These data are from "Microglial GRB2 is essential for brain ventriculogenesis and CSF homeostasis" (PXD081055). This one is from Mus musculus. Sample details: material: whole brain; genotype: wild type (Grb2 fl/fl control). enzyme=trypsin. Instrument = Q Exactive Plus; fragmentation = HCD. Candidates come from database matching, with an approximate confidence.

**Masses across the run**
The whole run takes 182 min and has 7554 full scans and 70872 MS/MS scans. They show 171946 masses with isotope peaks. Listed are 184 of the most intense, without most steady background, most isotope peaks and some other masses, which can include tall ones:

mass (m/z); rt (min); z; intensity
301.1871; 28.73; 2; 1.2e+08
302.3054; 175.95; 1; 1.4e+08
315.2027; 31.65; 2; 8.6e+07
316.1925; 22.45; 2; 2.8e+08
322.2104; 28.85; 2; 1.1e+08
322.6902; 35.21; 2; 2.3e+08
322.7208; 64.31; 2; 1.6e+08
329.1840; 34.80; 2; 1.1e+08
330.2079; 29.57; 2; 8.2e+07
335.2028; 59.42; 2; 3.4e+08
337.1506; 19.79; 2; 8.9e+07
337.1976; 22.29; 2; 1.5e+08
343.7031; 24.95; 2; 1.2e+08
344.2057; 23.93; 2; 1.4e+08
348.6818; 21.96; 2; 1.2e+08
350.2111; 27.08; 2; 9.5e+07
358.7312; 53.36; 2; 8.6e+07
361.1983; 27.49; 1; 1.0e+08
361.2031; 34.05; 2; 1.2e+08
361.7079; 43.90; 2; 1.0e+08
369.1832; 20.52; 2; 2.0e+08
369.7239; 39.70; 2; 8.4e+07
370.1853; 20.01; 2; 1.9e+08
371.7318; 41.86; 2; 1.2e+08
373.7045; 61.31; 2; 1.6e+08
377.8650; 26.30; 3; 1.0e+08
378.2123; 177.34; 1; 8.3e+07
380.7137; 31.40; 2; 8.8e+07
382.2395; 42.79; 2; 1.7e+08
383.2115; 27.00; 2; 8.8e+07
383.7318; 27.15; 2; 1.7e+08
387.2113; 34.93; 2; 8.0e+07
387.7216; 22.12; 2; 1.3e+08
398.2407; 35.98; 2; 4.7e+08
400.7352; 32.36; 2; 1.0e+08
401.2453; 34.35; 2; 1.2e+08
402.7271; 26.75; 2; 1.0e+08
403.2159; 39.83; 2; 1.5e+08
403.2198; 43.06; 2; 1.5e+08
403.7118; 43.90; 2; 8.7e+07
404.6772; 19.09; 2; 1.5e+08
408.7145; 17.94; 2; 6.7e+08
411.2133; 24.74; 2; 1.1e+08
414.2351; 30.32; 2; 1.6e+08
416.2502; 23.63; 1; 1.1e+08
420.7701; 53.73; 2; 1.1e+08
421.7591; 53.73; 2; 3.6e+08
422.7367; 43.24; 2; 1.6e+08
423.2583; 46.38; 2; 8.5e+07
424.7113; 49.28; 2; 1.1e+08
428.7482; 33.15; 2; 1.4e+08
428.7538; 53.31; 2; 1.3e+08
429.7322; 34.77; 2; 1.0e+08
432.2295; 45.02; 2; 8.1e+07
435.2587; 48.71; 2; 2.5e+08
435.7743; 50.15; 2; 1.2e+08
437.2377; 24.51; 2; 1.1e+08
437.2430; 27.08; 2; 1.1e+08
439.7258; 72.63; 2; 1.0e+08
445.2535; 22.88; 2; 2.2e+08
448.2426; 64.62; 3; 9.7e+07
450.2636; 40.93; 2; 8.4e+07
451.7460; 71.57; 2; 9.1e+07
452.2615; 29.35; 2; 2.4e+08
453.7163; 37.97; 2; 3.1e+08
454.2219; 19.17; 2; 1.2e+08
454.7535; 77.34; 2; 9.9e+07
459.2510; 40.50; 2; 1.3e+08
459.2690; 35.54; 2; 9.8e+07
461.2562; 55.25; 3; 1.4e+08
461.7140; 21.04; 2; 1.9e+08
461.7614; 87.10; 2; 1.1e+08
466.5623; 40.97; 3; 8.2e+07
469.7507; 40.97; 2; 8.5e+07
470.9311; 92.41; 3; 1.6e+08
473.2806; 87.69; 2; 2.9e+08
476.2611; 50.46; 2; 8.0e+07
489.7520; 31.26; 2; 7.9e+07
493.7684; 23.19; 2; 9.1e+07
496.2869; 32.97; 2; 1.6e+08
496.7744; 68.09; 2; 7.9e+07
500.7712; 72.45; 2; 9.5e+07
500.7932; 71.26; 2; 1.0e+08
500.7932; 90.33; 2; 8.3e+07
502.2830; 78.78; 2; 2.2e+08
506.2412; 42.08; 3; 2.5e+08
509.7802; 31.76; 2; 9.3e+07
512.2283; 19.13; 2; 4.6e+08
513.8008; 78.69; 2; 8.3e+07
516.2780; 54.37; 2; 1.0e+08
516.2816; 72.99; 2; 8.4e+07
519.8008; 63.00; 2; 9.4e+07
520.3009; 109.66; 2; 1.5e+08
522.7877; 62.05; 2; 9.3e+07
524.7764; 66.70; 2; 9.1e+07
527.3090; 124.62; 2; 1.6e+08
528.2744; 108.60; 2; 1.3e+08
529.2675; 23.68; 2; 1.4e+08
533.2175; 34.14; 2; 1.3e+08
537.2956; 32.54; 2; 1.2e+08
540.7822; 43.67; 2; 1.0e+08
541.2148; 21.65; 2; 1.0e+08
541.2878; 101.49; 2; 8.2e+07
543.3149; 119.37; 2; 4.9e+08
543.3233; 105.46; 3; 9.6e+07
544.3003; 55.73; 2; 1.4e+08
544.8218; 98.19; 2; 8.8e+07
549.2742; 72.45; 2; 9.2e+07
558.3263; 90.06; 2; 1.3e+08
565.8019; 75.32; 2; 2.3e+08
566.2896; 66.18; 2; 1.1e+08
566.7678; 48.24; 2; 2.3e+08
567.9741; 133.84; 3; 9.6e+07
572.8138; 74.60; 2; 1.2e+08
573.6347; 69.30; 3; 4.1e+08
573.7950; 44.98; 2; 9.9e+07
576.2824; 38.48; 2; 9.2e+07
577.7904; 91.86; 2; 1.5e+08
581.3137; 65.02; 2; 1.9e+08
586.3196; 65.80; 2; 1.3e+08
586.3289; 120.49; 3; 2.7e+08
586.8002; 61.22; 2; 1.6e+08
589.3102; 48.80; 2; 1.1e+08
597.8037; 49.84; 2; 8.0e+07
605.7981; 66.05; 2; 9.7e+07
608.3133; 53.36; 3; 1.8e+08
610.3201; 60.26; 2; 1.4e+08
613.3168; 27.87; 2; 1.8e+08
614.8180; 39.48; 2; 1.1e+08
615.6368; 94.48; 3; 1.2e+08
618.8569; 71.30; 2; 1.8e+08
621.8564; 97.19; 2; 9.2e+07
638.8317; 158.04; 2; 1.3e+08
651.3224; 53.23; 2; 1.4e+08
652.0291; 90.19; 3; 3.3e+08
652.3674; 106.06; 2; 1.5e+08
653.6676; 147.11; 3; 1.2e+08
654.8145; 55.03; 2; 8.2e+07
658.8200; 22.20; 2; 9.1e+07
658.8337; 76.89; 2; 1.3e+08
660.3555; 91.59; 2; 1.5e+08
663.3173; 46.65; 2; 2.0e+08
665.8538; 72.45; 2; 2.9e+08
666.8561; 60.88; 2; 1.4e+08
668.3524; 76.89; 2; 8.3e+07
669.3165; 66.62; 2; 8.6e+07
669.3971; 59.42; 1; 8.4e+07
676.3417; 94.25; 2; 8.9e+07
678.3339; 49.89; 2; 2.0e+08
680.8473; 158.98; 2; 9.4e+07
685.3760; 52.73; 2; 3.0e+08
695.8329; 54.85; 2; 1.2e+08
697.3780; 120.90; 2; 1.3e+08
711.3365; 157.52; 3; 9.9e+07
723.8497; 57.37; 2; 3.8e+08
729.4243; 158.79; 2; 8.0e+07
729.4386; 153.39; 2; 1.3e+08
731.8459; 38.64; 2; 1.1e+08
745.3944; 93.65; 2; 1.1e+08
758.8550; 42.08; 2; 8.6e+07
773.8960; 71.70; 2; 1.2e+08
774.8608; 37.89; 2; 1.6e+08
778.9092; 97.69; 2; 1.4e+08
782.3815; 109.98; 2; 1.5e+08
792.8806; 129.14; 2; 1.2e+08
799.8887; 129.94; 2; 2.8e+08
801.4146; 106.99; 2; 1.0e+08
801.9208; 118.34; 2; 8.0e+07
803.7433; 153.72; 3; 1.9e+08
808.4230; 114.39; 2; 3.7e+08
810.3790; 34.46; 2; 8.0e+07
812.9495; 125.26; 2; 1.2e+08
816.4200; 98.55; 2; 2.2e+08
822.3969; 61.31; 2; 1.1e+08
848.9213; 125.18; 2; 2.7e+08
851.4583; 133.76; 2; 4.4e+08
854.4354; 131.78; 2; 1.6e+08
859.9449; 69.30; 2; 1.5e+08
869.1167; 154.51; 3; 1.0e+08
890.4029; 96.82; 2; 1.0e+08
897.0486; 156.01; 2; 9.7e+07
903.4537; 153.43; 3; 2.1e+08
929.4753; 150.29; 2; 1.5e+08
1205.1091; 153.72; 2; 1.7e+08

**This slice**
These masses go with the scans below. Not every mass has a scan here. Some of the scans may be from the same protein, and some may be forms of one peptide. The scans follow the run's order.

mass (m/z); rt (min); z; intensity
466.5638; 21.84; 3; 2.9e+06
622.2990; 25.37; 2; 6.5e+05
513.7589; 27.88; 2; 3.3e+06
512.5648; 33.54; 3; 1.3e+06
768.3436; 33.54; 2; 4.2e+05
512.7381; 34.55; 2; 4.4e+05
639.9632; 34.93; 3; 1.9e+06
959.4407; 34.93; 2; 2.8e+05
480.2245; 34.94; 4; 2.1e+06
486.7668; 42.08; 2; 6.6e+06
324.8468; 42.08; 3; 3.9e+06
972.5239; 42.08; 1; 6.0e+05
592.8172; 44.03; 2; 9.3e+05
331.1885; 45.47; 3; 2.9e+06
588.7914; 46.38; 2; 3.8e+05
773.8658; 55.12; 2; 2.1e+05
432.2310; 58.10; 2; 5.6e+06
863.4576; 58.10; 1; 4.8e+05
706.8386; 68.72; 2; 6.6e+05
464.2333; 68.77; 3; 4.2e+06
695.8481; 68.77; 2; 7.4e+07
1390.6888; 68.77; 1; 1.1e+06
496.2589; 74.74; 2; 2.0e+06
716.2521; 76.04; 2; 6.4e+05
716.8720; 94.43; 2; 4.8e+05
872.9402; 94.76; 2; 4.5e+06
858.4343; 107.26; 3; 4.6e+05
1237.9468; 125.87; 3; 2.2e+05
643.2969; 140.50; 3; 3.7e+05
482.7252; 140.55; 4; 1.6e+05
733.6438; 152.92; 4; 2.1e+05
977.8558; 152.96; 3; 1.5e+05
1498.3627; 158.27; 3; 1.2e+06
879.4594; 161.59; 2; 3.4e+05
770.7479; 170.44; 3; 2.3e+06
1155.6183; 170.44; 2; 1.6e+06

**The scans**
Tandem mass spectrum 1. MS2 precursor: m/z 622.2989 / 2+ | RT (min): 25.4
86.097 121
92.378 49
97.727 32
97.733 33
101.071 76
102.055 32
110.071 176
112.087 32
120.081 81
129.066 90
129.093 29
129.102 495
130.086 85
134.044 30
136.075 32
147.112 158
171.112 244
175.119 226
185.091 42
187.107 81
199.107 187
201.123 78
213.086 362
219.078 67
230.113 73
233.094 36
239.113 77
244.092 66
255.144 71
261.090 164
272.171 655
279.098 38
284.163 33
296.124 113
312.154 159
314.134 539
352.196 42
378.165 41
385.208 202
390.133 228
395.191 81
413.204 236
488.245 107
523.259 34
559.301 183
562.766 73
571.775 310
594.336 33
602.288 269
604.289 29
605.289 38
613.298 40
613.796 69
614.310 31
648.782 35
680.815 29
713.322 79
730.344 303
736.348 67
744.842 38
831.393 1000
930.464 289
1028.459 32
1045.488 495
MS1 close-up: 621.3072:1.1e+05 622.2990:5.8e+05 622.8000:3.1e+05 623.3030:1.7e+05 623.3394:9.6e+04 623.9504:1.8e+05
Annotated peaks: 101.071 [immonium Q], 102.055 [immonium E], 112.087 [immonium R-17], 171.112 [a2], 175.119 [y1], 185.091 [int PD-28], 199.107 [b2], 201.123 [int VT], 213.086 [int PD], 230.113 [int TQ], 255.144 [y2-17], 272.171 [y2], 296.124 [b3-18], 312.154 [int PDV], 314.134 [b3], 385.208 [a4], 395.191 [b4-18], 413.204 [b4], 488.245 [y4], 562.766 [y10-18^2+], 571.775 [y10^2+], 602.288 [y5], 613.298 [parent-18^2+], 713.322 [y6-17], 730.344 [y6], 831.393 [y7], 930.464 [y8], 1028.459 [y9-17], 1045.488 [y9]
Best candidate: TPDVTQNSEPR
Confidence: very strong
Not ruled out: none found
From: Homer protein homolog 1 (Homer1, Q9Z2Y3)

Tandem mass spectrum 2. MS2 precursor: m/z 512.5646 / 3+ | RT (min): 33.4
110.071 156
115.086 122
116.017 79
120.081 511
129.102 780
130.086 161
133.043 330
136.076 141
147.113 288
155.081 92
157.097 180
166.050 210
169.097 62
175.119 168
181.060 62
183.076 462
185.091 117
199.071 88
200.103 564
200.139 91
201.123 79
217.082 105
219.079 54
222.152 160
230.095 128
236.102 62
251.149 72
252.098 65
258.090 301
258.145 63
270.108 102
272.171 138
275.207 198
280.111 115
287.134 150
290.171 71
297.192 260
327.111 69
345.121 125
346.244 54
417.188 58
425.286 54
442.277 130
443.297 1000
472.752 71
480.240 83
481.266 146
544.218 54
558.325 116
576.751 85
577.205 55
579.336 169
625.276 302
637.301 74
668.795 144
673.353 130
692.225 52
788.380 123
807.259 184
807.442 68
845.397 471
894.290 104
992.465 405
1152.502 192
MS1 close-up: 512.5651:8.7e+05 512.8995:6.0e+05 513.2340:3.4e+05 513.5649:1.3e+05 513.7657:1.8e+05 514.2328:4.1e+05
Annotated peaks: 120.081 [immonium F], 129.102 [y1-18], 130.086 [y1-17], 133.043 [immonium C(cam)], 147.113 [y1], 157.097 [int SP-28], 169.097 [int PA], 183.076 [b2-17], 185.091 [int SP], 200.103 [b2], 200.139 [int AK], 222.152 [y4^2+], 230.095 [int PC[Carbamidomethyl]-28], 258.090 [int PC[Carbamidomethyl]], 270.108 [b3-17], 275.207 [y2], 287.134 [b3], 297.192 [int PAK], 327.111 [int SPC[Carbamidomethyl]-18], 345.121 [int SPC[Carbamidomethyl]], 346.244 [y3], 417.188 [y11^3+], 425.286 [y4-18], 443.297 [y4], 544.218 [b5], 558.325 [y5], 576.751 [y10^2+], 577.205 [int PC[Carbamidomethyl]FGD], 625.276 [y11^2+], 668.795 [y12^2+], 673.353 [y6], 788.380 [y7], 845.397 [y8], 992.465 [y9], 1152.502 [y10]
Best candidate: AQSPC[Carbamidomethyl]FGDDDPAKK
Confidence: very strong
Not ruled out: none found
From: Secernin-1 (Scrn1, Q9CZC8)

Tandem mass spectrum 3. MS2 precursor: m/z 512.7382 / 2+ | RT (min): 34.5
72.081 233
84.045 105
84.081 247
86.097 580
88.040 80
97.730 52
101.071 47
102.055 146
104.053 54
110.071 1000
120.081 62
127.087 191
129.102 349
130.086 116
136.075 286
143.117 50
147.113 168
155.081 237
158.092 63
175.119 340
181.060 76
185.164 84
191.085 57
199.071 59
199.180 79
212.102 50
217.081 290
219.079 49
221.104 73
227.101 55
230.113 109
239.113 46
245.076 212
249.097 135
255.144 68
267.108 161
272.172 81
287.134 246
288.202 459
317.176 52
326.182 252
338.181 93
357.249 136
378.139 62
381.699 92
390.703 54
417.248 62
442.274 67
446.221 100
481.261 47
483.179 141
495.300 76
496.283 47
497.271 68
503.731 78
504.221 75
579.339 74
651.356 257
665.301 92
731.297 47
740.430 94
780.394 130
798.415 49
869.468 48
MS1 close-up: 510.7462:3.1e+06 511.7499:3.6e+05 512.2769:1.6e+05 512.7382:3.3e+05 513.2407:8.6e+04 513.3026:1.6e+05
Annotated peaks: 84.045 [immonium E-18], 86.097 [immonium L/I], 88.040 [a1], 102.055 [immonium E], 110.071 [immonium H], 158.092 [y1-17], 175.119 [y1], 217.081 [a2], 227.101 [int PE], 239.113 [int EH-28], 245.076 [b2], 249.097 [int EH-18], 267.108 [int EH], 288.202 [y2], 317.176 [y5-18^2+], 326.182 [y5^2+], 381.699 [y6-18^2+], 390.703 [y6^2+], 417.248 [y3], 446.221 [y7-18^2+], 496.283 [y4-18], 497.271 [y4-17], 503.731 [parent-18^2+], 504.221 [parent-17^2+], 651.356 [y5], 780.394 [y6]
Best candidate: DEEHPELR
Confidence: strong
Not ruled out: none found
From: Secernin-1 (Scrn1, Q9CZC8)

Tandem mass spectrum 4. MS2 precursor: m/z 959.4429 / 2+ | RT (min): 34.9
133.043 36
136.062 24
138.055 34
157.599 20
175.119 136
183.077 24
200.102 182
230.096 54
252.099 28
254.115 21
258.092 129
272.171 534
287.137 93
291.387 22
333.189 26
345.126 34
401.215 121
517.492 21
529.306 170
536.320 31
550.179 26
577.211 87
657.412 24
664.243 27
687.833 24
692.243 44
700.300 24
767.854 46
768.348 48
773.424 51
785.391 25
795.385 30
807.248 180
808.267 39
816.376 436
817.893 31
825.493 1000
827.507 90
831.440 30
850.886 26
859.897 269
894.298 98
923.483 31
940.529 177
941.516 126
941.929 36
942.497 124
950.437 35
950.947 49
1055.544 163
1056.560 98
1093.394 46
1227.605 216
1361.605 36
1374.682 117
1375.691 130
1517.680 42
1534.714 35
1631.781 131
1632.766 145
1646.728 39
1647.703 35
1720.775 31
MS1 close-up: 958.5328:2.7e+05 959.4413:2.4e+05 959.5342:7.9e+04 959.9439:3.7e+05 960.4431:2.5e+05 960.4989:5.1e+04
Compared with scan 2, the neutral mass is about 382.20 Da heavier. The peaks in common include scan 2's b2 and b3. Moved by the same mass: scan 2's y1 to 529.306 (y4 here), y2 to 657.412 (y5 here), y4 to 825.493 (y7 here), y5 to 940.529 (y8 here), y6 to 1055.544 (y9 here).
Annotated peaks: 133.043 [immonium C(cam)], 175.119 [y1], 183.077 [b2-17], 200.102 [b2], 230.096 [int PC[Carbamidomethyl]-28], 258.092 [int PC[Carbamidomethyl]], 272.171 [y2], 287.137 [b3], 345.126 [int SPC[Carbamidomethyl]], 401.215 [y3], 529.306 [y4], 577.211 [int PC[Carbamidomethyl]FGD], 657.412 [y5], 687.833 [y12^2+], 767.854 [y13^2+], 816.376 [y14^2+], 825.493 [y7], 850.886 [y15-18^2+], 859.897 [y15^2+], 923.483 [y8-17], 940.529 [y8], 950.437 [parent-18^2+], 950.947 [parent-17^2+], 1055.544 [y9], 1093.394 [b10], 1227.605 [y11], 1374.682 [y12], 1375.691 [y12 M+1], 1517.680 [b14], 1534.714 [y13], 1631.781 [y14], 1646.728 [b15]
Best candidate: AQSPC[Carbamidomethyl]FGDDDPAKKEPR
Confidence: very strong
Not ruled out: none found
From: Secernin-1 (Scrn1, Q9CZC8)

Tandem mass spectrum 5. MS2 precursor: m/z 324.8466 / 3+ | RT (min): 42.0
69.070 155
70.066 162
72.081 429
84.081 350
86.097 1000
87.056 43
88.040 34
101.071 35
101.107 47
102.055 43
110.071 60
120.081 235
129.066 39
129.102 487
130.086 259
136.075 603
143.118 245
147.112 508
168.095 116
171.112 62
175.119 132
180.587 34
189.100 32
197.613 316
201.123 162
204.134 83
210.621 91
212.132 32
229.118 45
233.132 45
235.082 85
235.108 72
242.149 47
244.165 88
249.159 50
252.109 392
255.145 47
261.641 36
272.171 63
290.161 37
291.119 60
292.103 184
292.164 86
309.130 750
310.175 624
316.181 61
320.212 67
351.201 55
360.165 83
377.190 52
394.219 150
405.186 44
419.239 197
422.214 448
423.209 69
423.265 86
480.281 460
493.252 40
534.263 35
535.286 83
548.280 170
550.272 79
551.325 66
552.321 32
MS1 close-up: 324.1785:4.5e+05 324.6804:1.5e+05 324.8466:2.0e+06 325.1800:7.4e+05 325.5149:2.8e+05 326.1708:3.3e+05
Annotated peaks: 84.081 [immonium K-17], 86.097 [immonium L/I], 87.056 [a1], 101.071 [int AG-28], 101.107 [immonium K], 110.071 [immonium H], 129.066 [int AG], 129.102 [y1-18], 130.086 [y1-17], 136.075 [immonium Y], 143.118 [int GI-28], 147.112 [y1], 171.112 [int GI], 212.132 [y3^2+], 235.082 [b2-17], 242.149 [int GIA], 252.109 [b2], 291.119 [b3-18], 292.103 [b3-17], 292.164 [y2-18], 309.130 [b3], 310.175 [y2], 394.219 [a4], 405.186 [b4-17], 422.214 [b4], 480.281 [y4], 493.252 [b5], 550.272 [b6]
Best candidate: NHGIAGLYK
Confidence: very strong
Not ruled out: none found
From: Mitochondrial glutamate carrier 1 (Slc25a22, Q9D6M3)

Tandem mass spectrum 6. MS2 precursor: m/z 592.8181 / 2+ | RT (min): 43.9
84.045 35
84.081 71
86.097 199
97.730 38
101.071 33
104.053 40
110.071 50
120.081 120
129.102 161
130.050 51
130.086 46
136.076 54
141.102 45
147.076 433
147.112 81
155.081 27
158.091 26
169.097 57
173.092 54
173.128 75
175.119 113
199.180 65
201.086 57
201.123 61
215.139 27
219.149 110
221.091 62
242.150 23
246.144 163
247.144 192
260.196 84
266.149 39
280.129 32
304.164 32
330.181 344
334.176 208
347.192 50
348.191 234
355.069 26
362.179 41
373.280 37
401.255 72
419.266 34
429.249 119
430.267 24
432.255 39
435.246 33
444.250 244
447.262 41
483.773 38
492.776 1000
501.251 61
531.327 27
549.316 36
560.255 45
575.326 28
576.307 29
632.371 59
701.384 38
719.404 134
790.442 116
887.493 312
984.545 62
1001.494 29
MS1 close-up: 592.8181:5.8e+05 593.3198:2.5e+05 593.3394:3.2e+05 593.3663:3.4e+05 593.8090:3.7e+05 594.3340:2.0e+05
Annotated peaks: 84.045 [immonium E-18], 86.097 [immonium L/I], 141.102 [int AP-28], 158.091 [y1-17], 169.097 [int AP], 173.092 [a2], 173.128 [int TV-28], 175.119 [y1], 201.086 [b2], 201.123 [int TV], 266.149 [int APP], 280.129 [b3-18], 432.255 [y4], 435.246 [y9-18^2+], 444.250 [y9^2+], 483.773 [y10-18^2+], 492.776 [y10^2+], 531.327 [y5], 632.371 [y6], 719.404 [y7], 790.442 [y8], 887.493 [y9], 984.545 [y10]
Best candidate: EAPPASTVSGIR
Confidence: very strong
Not ruled out: none found
From: Oxidation resistance protein 1 (Oxr1, Q4KMM3)

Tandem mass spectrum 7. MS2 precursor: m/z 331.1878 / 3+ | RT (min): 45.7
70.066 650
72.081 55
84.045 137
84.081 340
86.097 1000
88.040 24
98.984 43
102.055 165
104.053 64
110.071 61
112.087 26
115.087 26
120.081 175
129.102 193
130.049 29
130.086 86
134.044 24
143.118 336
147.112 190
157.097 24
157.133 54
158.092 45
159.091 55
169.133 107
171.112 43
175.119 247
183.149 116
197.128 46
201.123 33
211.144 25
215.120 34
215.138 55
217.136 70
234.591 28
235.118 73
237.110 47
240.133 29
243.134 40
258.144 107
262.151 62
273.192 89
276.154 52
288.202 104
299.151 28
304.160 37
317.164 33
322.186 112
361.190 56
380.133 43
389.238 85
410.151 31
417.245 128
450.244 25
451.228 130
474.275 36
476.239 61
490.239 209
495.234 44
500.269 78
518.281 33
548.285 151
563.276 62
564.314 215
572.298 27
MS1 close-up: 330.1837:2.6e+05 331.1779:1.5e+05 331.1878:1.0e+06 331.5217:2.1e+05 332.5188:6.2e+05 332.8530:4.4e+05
Annotated peaks: 84.045 [immonium E-18], 84.081 [immonium K-17], 86.097 [immonium L/I], 102.055 [immonium E], 104.053 [immonium M], 129.102 [y1-18], 130.086 [y1-17], 147.112 [y1], 258.144 [y2-18], 276.154 [y2], 361.190 [b3], 389.238 [y3], 474.275 [b4], 500.269 [y4-18], 518.281 [y4]
Best candidate: KTMLELEK
Confidence: very strong
Not ruled out: none found
From: Secernin-1 (Scrn1, Q9CZC8)

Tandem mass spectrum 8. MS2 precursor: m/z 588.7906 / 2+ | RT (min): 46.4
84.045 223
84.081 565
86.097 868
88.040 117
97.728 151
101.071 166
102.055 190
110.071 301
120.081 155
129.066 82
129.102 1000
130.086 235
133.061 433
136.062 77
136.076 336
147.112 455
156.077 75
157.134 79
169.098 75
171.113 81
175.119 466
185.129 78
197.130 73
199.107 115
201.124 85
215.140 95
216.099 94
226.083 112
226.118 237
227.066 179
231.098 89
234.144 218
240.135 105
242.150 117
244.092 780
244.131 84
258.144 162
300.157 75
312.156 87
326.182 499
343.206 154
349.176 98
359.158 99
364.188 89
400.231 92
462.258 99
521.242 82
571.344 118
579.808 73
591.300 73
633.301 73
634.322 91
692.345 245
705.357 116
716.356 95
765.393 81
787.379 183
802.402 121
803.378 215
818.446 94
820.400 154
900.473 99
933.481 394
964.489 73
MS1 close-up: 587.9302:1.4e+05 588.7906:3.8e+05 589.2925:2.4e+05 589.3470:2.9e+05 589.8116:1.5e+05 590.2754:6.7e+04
Annotated peaks: 84.045 [immonium E-18], 84.081 [immonium K-17], 86.097 [immonium L/I], 88.040 [a1], 101.071 [immonium Q], 102.055 [immonium E], 129.102 [y1-18], 130.086 [y1-17], 147.112 [y1], 216.099 [a2], 226.083 [b2-18], 227.066 [b2-17], 234.144 [y2], 244.092 [b2], 349.176 [y3], 359.158 [int QTE], 462.258 [y4], 591.300 [y5], 692.345 [y6], 802.402 [y7-18], 803.378 [y7-17], 820.400 [y7], 933.481 [y8]
Best candidate: DQIQTELDSK
Confidence: very strong
Not ruled out: none found
From: Sorting nexin-7 (Snx7, Q9CY18)

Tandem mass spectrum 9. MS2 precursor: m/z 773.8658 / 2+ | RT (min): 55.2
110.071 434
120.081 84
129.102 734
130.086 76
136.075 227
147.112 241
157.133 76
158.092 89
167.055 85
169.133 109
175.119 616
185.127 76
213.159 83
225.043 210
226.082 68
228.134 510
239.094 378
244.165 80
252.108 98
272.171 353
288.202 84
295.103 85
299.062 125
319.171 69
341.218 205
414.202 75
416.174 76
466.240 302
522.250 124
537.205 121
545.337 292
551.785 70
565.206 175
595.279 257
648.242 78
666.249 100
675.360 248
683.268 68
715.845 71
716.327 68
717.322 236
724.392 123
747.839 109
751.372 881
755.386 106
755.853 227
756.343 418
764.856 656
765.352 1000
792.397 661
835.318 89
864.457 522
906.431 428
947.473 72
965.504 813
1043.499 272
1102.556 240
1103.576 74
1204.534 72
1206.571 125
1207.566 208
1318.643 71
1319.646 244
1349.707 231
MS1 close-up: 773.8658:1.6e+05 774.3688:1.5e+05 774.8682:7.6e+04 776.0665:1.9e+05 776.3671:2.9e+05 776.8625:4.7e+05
Annotated peaks: 110.071 [immonium H], 120.081 [immonium F], 158.092 [y1-17], 175.119 [y1], 226.082 [b2-18], 252.108 [int NH], 319.171 [y3], 466.240 [y4], 551.785 [y10^2+], 595.279 [y5], 666.249 [b6-17], 683.268 [b6], 751.372 [y7], 764.856 [parent-18^2+], 765.352 [parent-17^2+], 864.457 [y8], 965.504 [y9], 1102.556 [y10]
Best candidate: QDSNHTIGVEFGSR
Confidence: very strong
Not ruled out: none found
From: Ras-related protein Rab-4B (Rab4b, Q91ZR1)

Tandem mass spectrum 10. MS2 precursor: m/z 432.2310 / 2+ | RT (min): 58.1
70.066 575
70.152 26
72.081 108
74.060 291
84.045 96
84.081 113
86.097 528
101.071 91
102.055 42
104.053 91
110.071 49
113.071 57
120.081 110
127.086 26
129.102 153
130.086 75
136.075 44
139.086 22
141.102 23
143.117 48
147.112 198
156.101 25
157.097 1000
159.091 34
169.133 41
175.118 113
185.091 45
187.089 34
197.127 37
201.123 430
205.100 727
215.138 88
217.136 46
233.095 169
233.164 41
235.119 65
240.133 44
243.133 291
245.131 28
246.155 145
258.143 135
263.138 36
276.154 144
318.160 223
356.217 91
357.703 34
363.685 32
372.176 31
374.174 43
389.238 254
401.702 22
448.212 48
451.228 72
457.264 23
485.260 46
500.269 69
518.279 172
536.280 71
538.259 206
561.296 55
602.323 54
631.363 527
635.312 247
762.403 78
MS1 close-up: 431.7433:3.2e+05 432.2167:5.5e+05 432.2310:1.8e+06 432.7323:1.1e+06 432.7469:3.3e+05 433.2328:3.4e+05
Compared with scan 7, this peptide measures about 128.09 Da lighter. Recurring here: scan 7's y1, y2, y3 and y4. Shifted by that mass: that scan's b3 to 233.095 (b2 here).
Annotated peaks: 74.060 [a1], 84.045 [immonium E-18], 84.081 [immonium K-17], 86.097 [immonium L/I], 102.055 [immonium E], 104.053 [immonium M], 129.102 [y1-18], 130.086 [y1-17], 147.112 [y1], 205.100 [a2], 233.095 [b2], 258.143 [y2-18], 276.154 [y2], 356.217 [int LEL], 372.176 [int ELE], 374.174 [int MLE], 389.238 [y3], 485.260 [int LELE], 500.269 [y4-18], 518.279 [y4], 631.363 [y5], 762.403 [y6]
Best candidate: TMLELEK
Confidence: very strong
Not ruled out: none found
From: Secernin-1 (Scrn1, Q9CZC8)

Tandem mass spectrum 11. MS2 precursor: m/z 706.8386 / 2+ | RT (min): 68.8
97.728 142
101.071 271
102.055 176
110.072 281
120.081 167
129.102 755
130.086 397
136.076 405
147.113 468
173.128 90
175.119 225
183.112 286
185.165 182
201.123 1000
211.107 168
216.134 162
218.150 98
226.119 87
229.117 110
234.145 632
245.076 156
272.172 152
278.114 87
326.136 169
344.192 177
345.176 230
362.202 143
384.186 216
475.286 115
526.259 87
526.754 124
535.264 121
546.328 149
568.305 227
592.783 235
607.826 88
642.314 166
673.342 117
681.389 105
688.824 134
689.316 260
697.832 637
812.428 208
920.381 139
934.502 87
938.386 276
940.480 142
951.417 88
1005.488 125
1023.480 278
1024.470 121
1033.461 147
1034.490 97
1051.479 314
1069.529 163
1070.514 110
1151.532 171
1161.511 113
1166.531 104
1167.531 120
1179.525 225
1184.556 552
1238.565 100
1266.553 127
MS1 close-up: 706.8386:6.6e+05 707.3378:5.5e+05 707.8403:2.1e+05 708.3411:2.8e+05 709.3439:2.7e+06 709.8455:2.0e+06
Annotated peaks: none
Best candidate: not identified

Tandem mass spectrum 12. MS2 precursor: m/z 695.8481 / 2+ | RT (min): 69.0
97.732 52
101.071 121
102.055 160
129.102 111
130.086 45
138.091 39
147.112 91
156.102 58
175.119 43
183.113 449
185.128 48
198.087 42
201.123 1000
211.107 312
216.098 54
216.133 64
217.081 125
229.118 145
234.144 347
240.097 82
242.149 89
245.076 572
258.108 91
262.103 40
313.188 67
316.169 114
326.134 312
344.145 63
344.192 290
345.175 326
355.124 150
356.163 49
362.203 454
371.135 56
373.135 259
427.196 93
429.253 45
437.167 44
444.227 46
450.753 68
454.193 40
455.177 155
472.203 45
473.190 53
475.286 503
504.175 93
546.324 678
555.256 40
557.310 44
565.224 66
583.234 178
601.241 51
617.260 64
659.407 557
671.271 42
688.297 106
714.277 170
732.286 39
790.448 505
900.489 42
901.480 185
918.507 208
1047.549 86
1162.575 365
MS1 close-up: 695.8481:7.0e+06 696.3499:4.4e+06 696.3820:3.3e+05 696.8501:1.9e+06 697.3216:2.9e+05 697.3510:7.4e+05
Annotated peaks: 101.071 [immonium Q], 102.055 [a1], 129.102 [y1-18], 130.086 [y1-17], 147.112 [y1], 185.128 [int LA], 198.087 [int QS-18], 201.123 [a2], 211.107 [b2-18], 216.098 [int QS], 216.133 [y2-18], 217.081 [int DE-28], 229.118 [b2], 234.144 [y2], 240.097 [int EQ-18], 242.149 [int IQ], 245.076 [int DE], 258.108 [int EQ], 313.188 [int AIQ], 316.169 [int MLA], 326.134 [b3-18], 344.145 [b3], 344.192 [y3-18], 345.175 [y3-17], 355.124 [int DEQ-18], 362.203 [y3], 373.135 [int DEQ], 429.253 [int MLAI], 444.227 [int QMLA], 450.753 [y8-18^2+], 455.177 [b4-18], 472.203 [int VDEQ], 473.190 [b4], 475.286 [y4], 504.175 [int DEQM], 546.324 [y5], 583.234 [b5-18], 601.241 [b5], 659.407 [y6], 714.277 [b6-18], 732.286 [b6], 790.448 [y7], 900.489 [y8-18], 901.480 [y8-17], 918.507 [y8], 1047.549 [y9], 1162.575 [y10]
Best candidate: EVDEQMLAIQSK
Confidence: very strong
Not ruled out: none found
From: Tubulin beta-3 chain (Tubb3, Q9ERD7)

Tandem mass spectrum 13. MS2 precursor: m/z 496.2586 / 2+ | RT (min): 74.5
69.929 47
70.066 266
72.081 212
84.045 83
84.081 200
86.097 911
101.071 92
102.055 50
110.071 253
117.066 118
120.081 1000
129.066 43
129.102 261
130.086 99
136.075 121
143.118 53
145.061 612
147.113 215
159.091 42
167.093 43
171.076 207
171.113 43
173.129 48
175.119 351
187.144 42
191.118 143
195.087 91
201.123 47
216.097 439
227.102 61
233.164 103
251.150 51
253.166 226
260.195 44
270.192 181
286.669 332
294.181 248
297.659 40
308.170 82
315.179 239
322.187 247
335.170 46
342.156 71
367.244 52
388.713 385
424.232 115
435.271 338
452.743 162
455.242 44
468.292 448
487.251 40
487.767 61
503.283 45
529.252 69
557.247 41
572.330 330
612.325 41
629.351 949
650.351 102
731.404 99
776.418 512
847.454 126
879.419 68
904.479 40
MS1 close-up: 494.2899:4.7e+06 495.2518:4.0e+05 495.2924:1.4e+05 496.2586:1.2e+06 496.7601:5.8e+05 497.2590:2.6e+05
Annotated peaks: 86.097 [immonium L/I], 101.071 [int GA-28], 110.071 [immonium H], 117.066 [a2], 120.081 [immonium F], 129.066 [int GA], 145.061 [b2], 167.093 [int GH-28], 175.119 [y1], 195.087 [int GH], 216.097 [b3], 251.150 [int HL], 286.669 [y4^2+], 308.170 [int GHL], 315.179 [y5^2+], 322.187 [y2], 342.156 [int FGH], 388.713 [y6^2+], 424.232 [y7^2+], 435.271 [y3], 452.743 [y8^2+], 455.242 [int FGHL], 487.251 [parent-18^2+], 529.252 [a6], 557.247 [b6], 572.330 [y4], 612.325 [y5-17], 629.351 [y5], 776.418 [y6], 847.454 [y7], 904.479 [y8]
Best candidate: SGAFGHLFR
Confidence: very strong
Not ruled out: none found
From: Tubulin beta-3 chain (Tubb3, Q9ERD7)

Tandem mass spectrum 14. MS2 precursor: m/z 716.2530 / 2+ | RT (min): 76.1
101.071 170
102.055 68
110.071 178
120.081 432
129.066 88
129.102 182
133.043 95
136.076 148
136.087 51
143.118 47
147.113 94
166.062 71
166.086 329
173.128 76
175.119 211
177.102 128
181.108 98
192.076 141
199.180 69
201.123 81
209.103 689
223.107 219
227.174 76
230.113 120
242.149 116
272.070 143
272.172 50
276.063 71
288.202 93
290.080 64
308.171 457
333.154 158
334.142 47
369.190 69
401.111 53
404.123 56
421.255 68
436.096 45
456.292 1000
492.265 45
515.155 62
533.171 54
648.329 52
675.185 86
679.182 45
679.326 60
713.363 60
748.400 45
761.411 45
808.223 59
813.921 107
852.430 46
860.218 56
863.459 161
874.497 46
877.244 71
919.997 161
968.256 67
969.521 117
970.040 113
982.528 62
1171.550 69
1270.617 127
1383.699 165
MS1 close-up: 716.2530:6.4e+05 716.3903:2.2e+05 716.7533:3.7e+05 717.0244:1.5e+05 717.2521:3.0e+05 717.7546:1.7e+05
Annotated peaks: 101.071 [immonium Q], 102.055 [a1], 120.081 [immonium F], 133.043 [immonium C(cam)], 166.086 [y1], 223.107 [y2], 272.070 [b2-18], 290.080 [b2], 333.154 [y3-18], 334.142 [y3-17], 401.111 [b3-18], 404.123 [int C[Carbamidomethyl]EN], 436.096 [int C[Carbamidomethyl]DC[Carbamidomethyl]], 515.155 [b4-18], 533.171 [b4], 675.185 [b5-18], 808.223 [b6], 968.256 [b7]
Best candidate: EC[Carbamidomethyl]ENC[Carbamidomethyl]DC[Carbamidomethyl]LQGF
Confidence: very strong
Not ruled out: none found
From: Tubulin beta-3 chain (Tubb3, Q9ERD7)

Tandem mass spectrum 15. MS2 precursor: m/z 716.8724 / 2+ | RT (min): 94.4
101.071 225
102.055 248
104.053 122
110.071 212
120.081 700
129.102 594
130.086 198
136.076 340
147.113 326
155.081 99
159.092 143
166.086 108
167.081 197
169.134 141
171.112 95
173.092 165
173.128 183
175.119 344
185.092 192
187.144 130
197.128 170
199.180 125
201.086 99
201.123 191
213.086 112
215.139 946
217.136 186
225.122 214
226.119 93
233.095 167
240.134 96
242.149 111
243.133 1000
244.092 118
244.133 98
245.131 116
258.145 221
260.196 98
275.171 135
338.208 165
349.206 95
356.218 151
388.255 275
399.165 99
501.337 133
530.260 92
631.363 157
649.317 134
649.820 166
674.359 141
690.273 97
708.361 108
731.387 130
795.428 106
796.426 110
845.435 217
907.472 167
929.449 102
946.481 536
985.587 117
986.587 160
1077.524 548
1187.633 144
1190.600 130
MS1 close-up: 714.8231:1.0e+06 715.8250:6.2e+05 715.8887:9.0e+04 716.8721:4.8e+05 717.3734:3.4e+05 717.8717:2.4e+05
Annotated peaks: 101.071 [immonium Q], 102.055 [a1], 104.053 [immonium M], 129.102 [y1-18], 130.086 [y1-17], 147.113 [y1], 215.139 [a2], 217.136 [int IM-28], 225.122 [b2-18], 233.095 [int MT], 242.149 [int LQ], 243.133 [b2], 245.131 [int IM], 258.145 [y2-17], 275.171 [y2], 338.208 [b3-18], 356.218 [b3], 388.255 [y3], 501.337 [y4], 530.260 [y9-18^2+], 708.361 [parent-17^2+], 731.387 [y6], 845.435 [y7], 929.449 [y8-17], 946.481 [y8], 1077.524 [y9], 1190.600 [y10]
Best candidate: ELIMTNDDILQK
Confidence: very strong
Not ruled out: none found
From: Armadillo repeat-containing protein 8 (Armc8, Q9DBR3)

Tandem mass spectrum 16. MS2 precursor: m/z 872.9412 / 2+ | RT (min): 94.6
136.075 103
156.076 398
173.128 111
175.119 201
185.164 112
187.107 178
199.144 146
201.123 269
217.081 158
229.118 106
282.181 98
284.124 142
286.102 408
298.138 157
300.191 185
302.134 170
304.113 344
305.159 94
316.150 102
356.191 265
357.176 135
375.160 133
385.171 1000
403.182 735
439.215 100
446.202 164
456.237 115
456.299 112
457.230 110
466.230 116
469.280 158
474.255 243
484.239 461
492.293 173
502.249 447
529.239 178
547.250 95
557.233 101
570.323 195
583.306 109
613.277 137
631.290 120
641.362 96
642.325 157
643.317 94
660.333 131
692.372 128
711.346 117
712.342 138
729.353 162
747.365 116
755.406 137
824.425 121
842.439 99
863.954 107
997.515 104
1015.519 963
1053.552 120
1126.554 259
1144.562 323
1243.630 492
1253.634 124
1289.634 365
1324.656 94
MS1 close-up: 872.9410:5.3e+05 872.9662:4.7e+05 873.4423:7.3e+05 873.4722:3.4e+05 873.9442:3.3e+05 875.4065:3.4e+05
Annotated peaks: 136.075 [immonium Y], 156.076 [y1], 173.128 [int TV-28], 187.107 [b2], 199.144 [int VV], 201.123 [int TV], 217.081 [int DT], 229.118 [int VE], 282.181 [int TVV-18], 284.124 [b3-18], 286.102 [int SDT-18], 298.138 [int DTV-18], 300.191 [int TVV], 302.134 [b3], 304.113 [int SDT], 316.150 [int DTV], 356.191 [y3], 385.171 [b4-18], 403.182 [b4], 446.202 [int PYNA], 469.280 [y4], 474.255 [a5], 484.239 [b5-18], 502.249 [b5], 547.250 [int PYNAT], 570.323 [y5], 583.306 [b6-18], 641.362 [y6], 660.333 [int PYNATL], 755.406 [y7], 997.515 [y9-18], 1015.519 [y9], 1126.554 [y10-18], 1144.562 [y10], 1243.630 [y11]
Best candidate: VSDTVVEPYNATLSIH
Confidence: very strong
Not ruled out: none found
From: Tubulin beta-3 chain (Tubb3, Q9ERD7)

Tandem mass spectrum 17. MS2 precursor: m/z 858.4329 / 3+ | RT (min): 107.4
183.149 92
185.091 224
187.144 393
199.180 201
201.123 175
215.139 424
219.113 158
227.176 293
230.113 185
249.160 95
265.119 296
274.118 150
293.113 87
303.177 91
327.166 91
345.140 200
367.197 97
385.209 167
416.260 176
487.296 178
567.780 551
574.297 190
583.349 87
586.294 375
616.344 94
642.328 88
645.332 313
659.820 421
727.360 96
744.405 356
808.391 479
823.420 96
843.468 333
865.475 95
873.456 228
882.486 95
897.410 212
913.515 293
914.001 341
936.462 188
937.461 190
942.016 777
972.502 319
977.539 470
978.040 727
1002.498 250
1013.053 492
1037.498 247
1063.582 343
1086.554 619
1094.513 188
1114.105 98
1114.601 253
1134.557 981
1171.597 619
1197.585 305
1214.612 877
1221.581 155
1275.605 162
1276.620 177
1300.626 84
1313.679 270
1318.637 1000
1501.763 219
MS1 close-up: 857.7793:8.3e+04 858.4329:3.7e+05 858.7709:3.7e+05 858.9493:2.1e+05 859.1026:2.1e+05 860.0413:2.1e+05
Annotated peaks: 199.180 [a2], 227.176 [b2], 327.166 [int PTQ], 345.140 [int GEAS], 567.780 [y10^2+], 574.297 [y5], 583.349 [b5], 645.332 [y6], 659.820 [y12^2+], 808.391 [y7], 865.475 [b8-17], 882.486 [b8], 936.462 [y8], 937.461 [y8 M+1], 1037.498 [y9], 1134.557 [y10], 1221.581 [y11], 1300.626 [y12-18], 1318.637 [y12]
Best candidate: ILLENLGEASSQPSPTQYAQEAAR
Confidence: strong
Not ruled out: none found
From: Intermembrane lipid transfer protein VPS13C (Vps13c, Q8BX70)

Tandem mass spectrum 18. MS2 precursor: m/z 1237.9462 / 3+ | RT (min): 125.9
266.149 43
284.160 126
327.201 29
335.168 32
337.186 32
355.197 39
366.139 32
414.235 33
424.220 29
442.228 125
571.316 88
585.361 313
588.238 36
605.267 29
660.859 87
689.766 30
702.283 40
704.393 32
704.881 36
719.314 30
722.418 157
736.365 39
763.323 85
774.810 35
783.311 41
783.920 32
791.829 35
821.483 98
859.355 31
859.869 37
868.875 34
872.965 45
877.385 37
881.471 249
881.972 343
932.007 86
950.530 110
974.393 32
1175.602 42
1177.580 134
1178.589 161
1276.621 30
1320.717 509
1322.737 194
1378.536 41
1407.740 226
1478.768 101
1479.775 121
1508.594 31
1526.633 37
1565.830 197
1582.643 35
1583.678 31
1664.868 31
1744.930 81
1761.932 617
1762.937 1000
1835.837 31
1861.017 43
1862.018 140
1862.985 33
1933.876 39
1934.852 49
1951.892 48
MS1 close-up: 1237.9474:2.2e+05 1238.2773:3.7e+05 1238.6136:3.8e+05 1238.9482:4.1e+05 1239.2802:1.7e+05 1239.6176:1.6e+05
Annotated peaks: 266.149 [int PVS-18], 284.160 [int PVS], 327.201 [int GLGV], 355.197 [int PVSA], 442.228 [int PVSAS], 585.361 [y5], 588.238 [b6-17], 605.267 [b6], 660.859 [y12^2+], 702.283 [b7-17], 719.314 [b7], 722.418 [y6], 821.483 [y7], 872.965 [y17-17^2+], 881.471 [y17^2+], 881.972 [y17^2+ M+1], 950.530 [y8], 974.393 [b10-17], 1320.717 [y12], 1378.536 [b14], 1407.740 [y13], 1478.768 [y14], 1479.775 [y14 M+1], 1508.594 [b15-17], 1565.830 [y15], 1582.643 [b16], 1664.868 [y16], 1744.930 [y17-17], 1761.932 [y17], 1762.937 [y17 M+1], 1861.017 [y18], 1933.876 [b20-17]
Best candidate: GTGFNQNNGTGSENFGLGVVPVSASPSSVEVHPVLEK
Confidence: strong
Not ruled out: none found
From: YTH domain-containing family protein 3 (Ythdf3, Q8BYK6)

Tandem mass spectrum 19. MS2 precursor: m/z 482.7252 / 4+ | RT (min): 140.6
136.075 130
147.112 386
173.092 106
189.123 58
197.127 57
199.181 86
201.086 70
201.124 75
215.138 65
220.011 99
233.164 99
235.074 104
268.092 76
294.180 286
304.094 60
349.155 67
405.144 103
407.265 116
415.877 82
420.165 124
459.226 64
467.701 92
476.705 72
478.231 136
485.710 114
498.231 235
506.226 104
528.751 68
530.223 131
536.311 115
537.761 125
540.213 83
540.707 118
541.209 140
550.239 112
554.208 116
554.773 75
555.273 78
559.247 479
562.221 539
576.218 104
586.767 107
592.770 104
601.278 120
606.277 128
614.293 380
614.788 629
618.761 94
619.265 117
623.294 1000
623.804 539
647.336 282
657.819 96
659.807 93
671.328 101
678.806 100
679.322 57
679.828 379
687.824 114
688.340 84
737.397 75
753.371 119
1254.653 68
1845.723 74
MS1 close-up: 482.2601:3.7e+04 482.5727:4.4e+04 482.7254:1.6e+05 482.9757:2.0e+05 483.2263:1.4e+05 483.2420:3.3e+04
Annotated peaks: 147.112 [y1], 235.074 [b2], 294.180 [y2], 304.094 [b3-18], 405.144 [b4-18], 407.265 [y3], 506.226 [b5-64], 528.751 [y9-18^2+], 537.761 [y9^2+], 614.293 [y11-18^2+], 614.788 [y11-17^2+], 623.294 [y11^2+], 671.328 [y12-17^2+], 679.828 [y12^2+], 753.371 [y13^2+]
Best candidate: M[Oxidation]SSTFIGNSTAIQELFK with a calcium ion in place of two protons (+37.947 Da); the site is not settled
Confidence: strong
Not ruled out: none found
From: Tubulin beta-3 chain (Tubb3, Q9ERD7)

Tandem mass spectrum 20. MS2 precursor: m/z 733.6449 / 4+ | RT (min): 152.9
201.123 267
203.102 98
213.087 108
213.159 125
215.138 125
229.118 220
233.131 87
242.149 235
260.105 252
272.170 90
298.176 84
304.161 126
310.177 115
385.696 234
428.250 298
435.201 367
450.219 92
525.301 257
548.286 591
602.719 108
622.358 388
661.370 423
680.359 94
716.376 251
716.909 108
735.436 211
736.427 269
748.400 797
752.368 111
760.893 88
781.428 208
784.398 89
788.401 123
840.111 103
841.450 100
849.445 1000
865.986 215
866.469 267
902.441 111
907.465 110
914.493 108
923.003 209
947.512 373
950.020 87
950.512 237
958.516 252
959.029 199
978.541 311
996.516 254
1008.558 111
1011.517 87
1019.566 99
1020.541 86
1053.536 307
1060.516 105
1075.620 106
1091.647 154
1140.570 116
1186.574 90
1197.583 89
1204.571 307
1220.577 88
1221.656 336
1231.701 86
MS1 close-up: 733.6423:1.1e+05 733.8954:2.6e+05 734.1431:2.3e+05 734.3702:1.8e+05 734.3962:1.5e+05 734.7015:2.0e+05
Annotated peaks: 260.105 [b2], 428.250 [y4], 525.301 [y5], 622.358 [y6], 735.436 [y7], 788.401 [b8], 865.986 [y17^2+], 914.493 [y18-17^2+], 923.003 [y18^2+], 947.512 [y9], 950.020 [y19-17^2+], 958.516 [y19^2+], 1075.620 [y10], 1221.656 [y24-17^2+], 1231.701 [y12]
Best candidate: MQAAATLTEVANGIESLGVKPDLPPPPSK
Confidence: strong
Not ruled out: none found
From: Host cell factor 1 (Hcfc1, Q61191)

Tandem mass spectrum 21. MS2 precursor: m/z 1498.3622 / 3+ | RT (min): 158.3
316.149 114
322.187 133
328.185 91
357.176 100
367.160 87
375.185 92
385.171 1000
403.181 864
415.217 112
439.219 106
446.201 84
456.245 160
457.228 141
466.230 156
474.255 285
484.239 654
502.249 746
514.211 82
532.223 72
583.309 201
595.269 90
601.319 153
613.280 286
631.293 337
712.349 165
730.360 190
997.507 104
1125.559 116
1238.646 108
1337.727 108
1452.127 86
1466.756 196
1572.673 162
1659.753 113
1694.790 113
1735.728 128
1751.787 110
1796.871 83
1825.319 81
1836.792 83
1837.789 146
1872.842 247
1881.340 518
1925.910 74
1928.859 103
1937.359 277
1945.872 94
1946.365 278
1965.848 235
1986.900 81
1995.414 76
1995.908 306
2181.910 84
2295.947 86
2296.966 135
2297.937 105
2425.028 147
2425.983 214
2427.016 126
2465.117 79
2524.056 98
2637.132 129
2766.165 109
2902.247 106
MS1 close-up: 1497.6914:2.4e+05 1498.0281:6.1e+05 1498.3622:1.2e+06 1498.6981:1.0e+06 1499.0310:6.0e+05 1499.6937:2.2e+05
Annotated peaks: 316.149 [int DTV], 322.187 [y2], 328.185 [int VVE], 375.185 [a4], 385.171 [b4-18], 403.181 [b4], 415.217 [int DTVV], 446.201 [int PYNA], 456.245 [int LVEN], 474.255 [a5], 484.239 [b5-18], 502.249 [b5], 583.309 [b6-18], 601.319 [b6], 613.280 [y10-18^2+], 712.349 [b7-18], 730.360 [b7], 1659.753 [y28^2+], 1825.319 [y31-17^2+], 2297.937 [y19], 2427.016 [y20]
Best candidate: VSDTVVEPYNATLSIHQLVENTDETYCIDNEALYDICFR
Confidence: weak
Not ruled out: none found
From: Tubulin beta-3 chain (Tubb3, Q9ERD7), if the peptide is right

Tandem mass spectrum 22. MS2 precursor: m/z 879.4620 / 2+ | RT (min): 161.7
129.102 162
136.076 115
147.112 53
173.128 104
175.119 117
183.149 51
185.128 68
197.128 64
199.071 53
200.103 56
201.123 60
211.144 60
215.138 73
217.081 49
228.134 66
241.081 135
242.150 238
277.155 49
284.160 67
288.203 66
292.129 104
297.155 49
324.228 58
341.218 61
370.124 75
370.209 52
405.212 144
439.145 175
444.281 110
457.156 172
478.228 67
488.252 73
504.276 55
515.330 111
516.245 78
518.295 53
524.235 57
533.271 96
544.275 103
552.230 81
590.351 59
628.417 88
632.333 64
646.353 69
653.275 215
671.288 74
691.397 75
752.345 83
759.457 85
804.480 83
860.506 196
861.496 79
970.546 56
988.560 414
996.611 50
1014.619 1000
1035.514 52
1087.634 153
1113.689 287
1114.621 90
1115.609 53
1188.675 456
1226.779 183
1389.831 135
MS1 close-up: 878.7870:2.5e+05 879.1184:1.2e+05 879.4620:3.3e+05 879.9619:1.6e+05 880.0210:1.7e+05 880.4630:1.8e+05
Annotated peaks: 175.119 [y1], 241.081 [b2], 288.203 [y2], 341.218 [int INI], 370.124 [b3], 439.145 [b4-18], 457.156 [b4], 515.330 [y4], 552.230 [b5-18], 628.417 [y5], 653.275 [b6-18], 671.288 [b6], 752.345 [b7-18], 759.457 [y6], 860.506 [y7], 970.546 [y8-18], 988.560 [y8], 1087.634 [y9], 1188.675 [y10]
Best candidate: [Gln->pyro-Glu]-QEESITVQTMINILR
Confidence: very strong
Not ruled out: none found
From: Secernin-1 (Scrn1, Q9CZC8)

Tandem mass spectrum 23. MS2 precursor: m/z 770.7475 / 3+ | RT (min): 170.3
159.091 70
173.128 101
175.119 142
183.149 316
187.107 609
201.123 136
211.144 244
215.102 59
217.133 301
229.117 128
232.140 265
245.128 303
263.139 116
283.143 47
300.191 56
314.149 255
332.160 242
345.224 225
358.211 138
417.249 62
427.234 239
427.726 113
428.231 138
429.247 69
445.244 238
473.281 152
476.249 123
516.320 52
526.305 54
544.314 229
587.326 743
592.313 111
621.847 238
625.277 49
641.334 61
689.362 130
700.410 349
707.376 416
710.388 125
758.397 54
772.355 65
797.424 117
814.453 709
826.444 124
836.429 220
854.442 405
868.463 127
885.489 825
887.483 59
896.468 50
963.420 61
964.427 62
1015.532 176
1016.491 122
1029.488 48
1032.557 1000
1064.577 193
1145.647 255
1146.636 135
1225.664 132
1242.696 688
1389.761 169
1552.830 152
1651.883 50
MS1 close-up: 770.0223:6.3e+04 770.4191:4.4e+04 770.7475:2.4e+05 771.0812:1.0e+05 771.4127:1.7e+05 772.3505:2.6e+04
Annotated peaks: 173.128 [int SI-28], 175.119 [y1], 183.149 [int PL-28], 187.107 [a2], 201.123 [int SI], 211.144 [int PL], 215.102 [b2], 217.133 [int PF-28], 232.140 [y2], 245.128 [int PF], 263.139 [int VY], 300.191 [int SIV], 314.149 [int PFS-18], 332.160 [int PFS], 345.224 [y3], 358.211 [int FPL], 429.247 [int PLFA], 445.244 [int PFSI], 473.281 [y4], 544.314 [int PFSIV], 587.326 [y5], 621.847 [y11^2+], 641.334 [b6-18], 700.410 [y6], 707.376 [int PFSIVY], 758.397 [b7], 797.424 [y7-17], 814.453 [y7], 826.444 [y14^2+], 868.463 [y8-17], 885.489 [y8], 1015.532 [y9-17], 1032.557 [y9], 1145.647 [y10], 1225.664 [y11-17], 1242.696 [y11], 1389.761 [y12], 1552.830 [y13], 1651.883 [y14]
Best candidate: DVPFSIVYFPLFANLNQLGR
Confidence: very strong
Not ruled out: none found
From: Mitochondrial glutamate carrier 1 (Slc25a22, Q9D6M3)

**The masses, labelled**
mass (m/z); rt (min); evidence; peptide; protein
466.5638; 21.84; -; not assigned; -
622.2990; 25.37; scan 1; TPDVTQNSEPR; Homer1
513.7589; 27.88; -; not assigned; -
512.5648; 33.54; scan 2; AQSPC[Carbamidomethyl]FGDDDPAKK; Scrn1
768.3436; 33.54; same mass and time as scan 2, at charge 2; AQSPC[Carbamidomethyl]FGDDDPAKK; Scrn1
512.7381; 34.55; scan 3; DEEHPELR; Scrn1
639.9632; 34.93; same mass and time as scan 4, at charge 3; AQSPC[Carbamidomethyl]FGDDDPAKKEPR; Scrn1
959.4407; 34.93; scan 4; AQSPC[Carbamidomethyl]FGDDDPAKKEPR; Scrn1
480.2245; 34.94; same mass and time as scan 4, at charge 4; AQSPC[Carbamidomethyl]FGDDDPAKKEPR; Scrn1
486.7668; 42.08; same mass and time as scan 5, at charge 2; NHGIAGLYK; Slc25a22
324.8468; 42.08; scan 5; NHGIAGLYK; Slc25a22
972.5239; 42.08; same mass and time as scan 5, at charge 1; NHGIAGLYK; Slc25a22
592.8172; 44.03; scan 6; EAPPASTVSGIR; Oxr1
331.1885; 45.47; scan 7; KTMLELEK; Scrn1
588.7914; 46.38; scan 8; DQIQTELDSK; Snx7
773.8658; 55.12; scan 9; QDSNHTIGVEFGSR; Rab4b
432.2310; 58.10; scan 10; TMLELEK; Scrn1
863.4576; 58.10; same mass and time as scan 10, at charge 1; TMLELEK; Scrn1
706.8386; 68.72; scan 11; not assigned; -
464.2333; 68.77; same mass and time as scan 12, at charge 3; EVDEQMLAIQSK; Tubb3
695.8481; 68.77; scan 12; EVDEQMLAIQSK; Tubb3
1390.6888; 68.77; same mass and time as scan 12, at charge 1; EVDEQMLAIQSK; Tubb3
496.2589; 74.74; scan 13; SGAFGHLFR; Tubb3
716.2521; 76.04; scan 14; EC[Carbamidomethyl]ENC[Carbamidomethyl]DC[Carbamidomethyl]LQGF; Tubb3
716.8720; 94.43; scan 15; ELIMTNDDILQK; Armc8
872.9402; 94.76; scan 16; VSDTVVEPYNATLSIH; Tubb3
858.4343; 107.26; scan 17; ILLENLGEASSQPSPTQYAQEAAR; Vps13c
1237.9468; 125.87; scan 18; GTGFNQNNGTGSENFGLGVVPVSASPSSVEVHPVLEK; Ythdf3
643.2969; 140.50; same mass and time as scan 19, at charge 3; M[Oxidation]SSTFIGNSTAIQELFK + a calcium ion in place of two protons (+37.947 Da) (site open); Tubb3
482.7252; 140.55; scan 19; M[Oxidation]SSTFIGNSTAIQELFK with a calcium ion in place of two protons (+37.947 Da); the site is not settled; Tubb3
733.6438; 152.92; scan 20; MQAAATLTEVANGIESLGVKPDLPPPPSK; Hcfc1
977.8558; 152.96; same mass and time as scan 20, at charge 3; MQAAATLTEVANGIESLGVKPDLPPPPSK; Hcfc1
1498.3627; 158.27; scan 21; VSDTVVEPYNATLSIHQLVENTDETYCIDNEALYDICFR (uncertain); Tubb3, if the peptide is right
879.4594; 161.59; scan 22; [Gln->pyro-Glu]-QEESITVQTMINILR; Scrn1
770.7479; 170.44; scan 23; DVPFSIVYFPLFANLNQLGR; Slc25a22
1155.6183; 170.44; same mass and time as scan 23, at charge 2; DVPFSIVYFPLFANLNQLGR; Slc25a22

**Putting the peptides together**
- Scans 2, 3, 4, 7, 10 and 22: 6 peptides of Secernin-1 (Scrn1, Q9CZC8). These scans cover residues 198-205, 245-259, 320-336 and 370-377 of its 414 residues.
- Scans 5 and 23: 2 peptides of Mitochondrial glutamate carrier 1 (Slc25a22, Q9D6M3). These scans cover residues 180-188 and 197-216 of its 323 residues.
- Scans 12, 13, 14, 16 and 19: 5 peptides of Tubulin beta-3 chain (Tubb3, Q9ERD7). These scans cover residues 78-86, 123-133, 175-190, 325-336 and 363-379 of its 450 residues. Scan 21 may belong here too.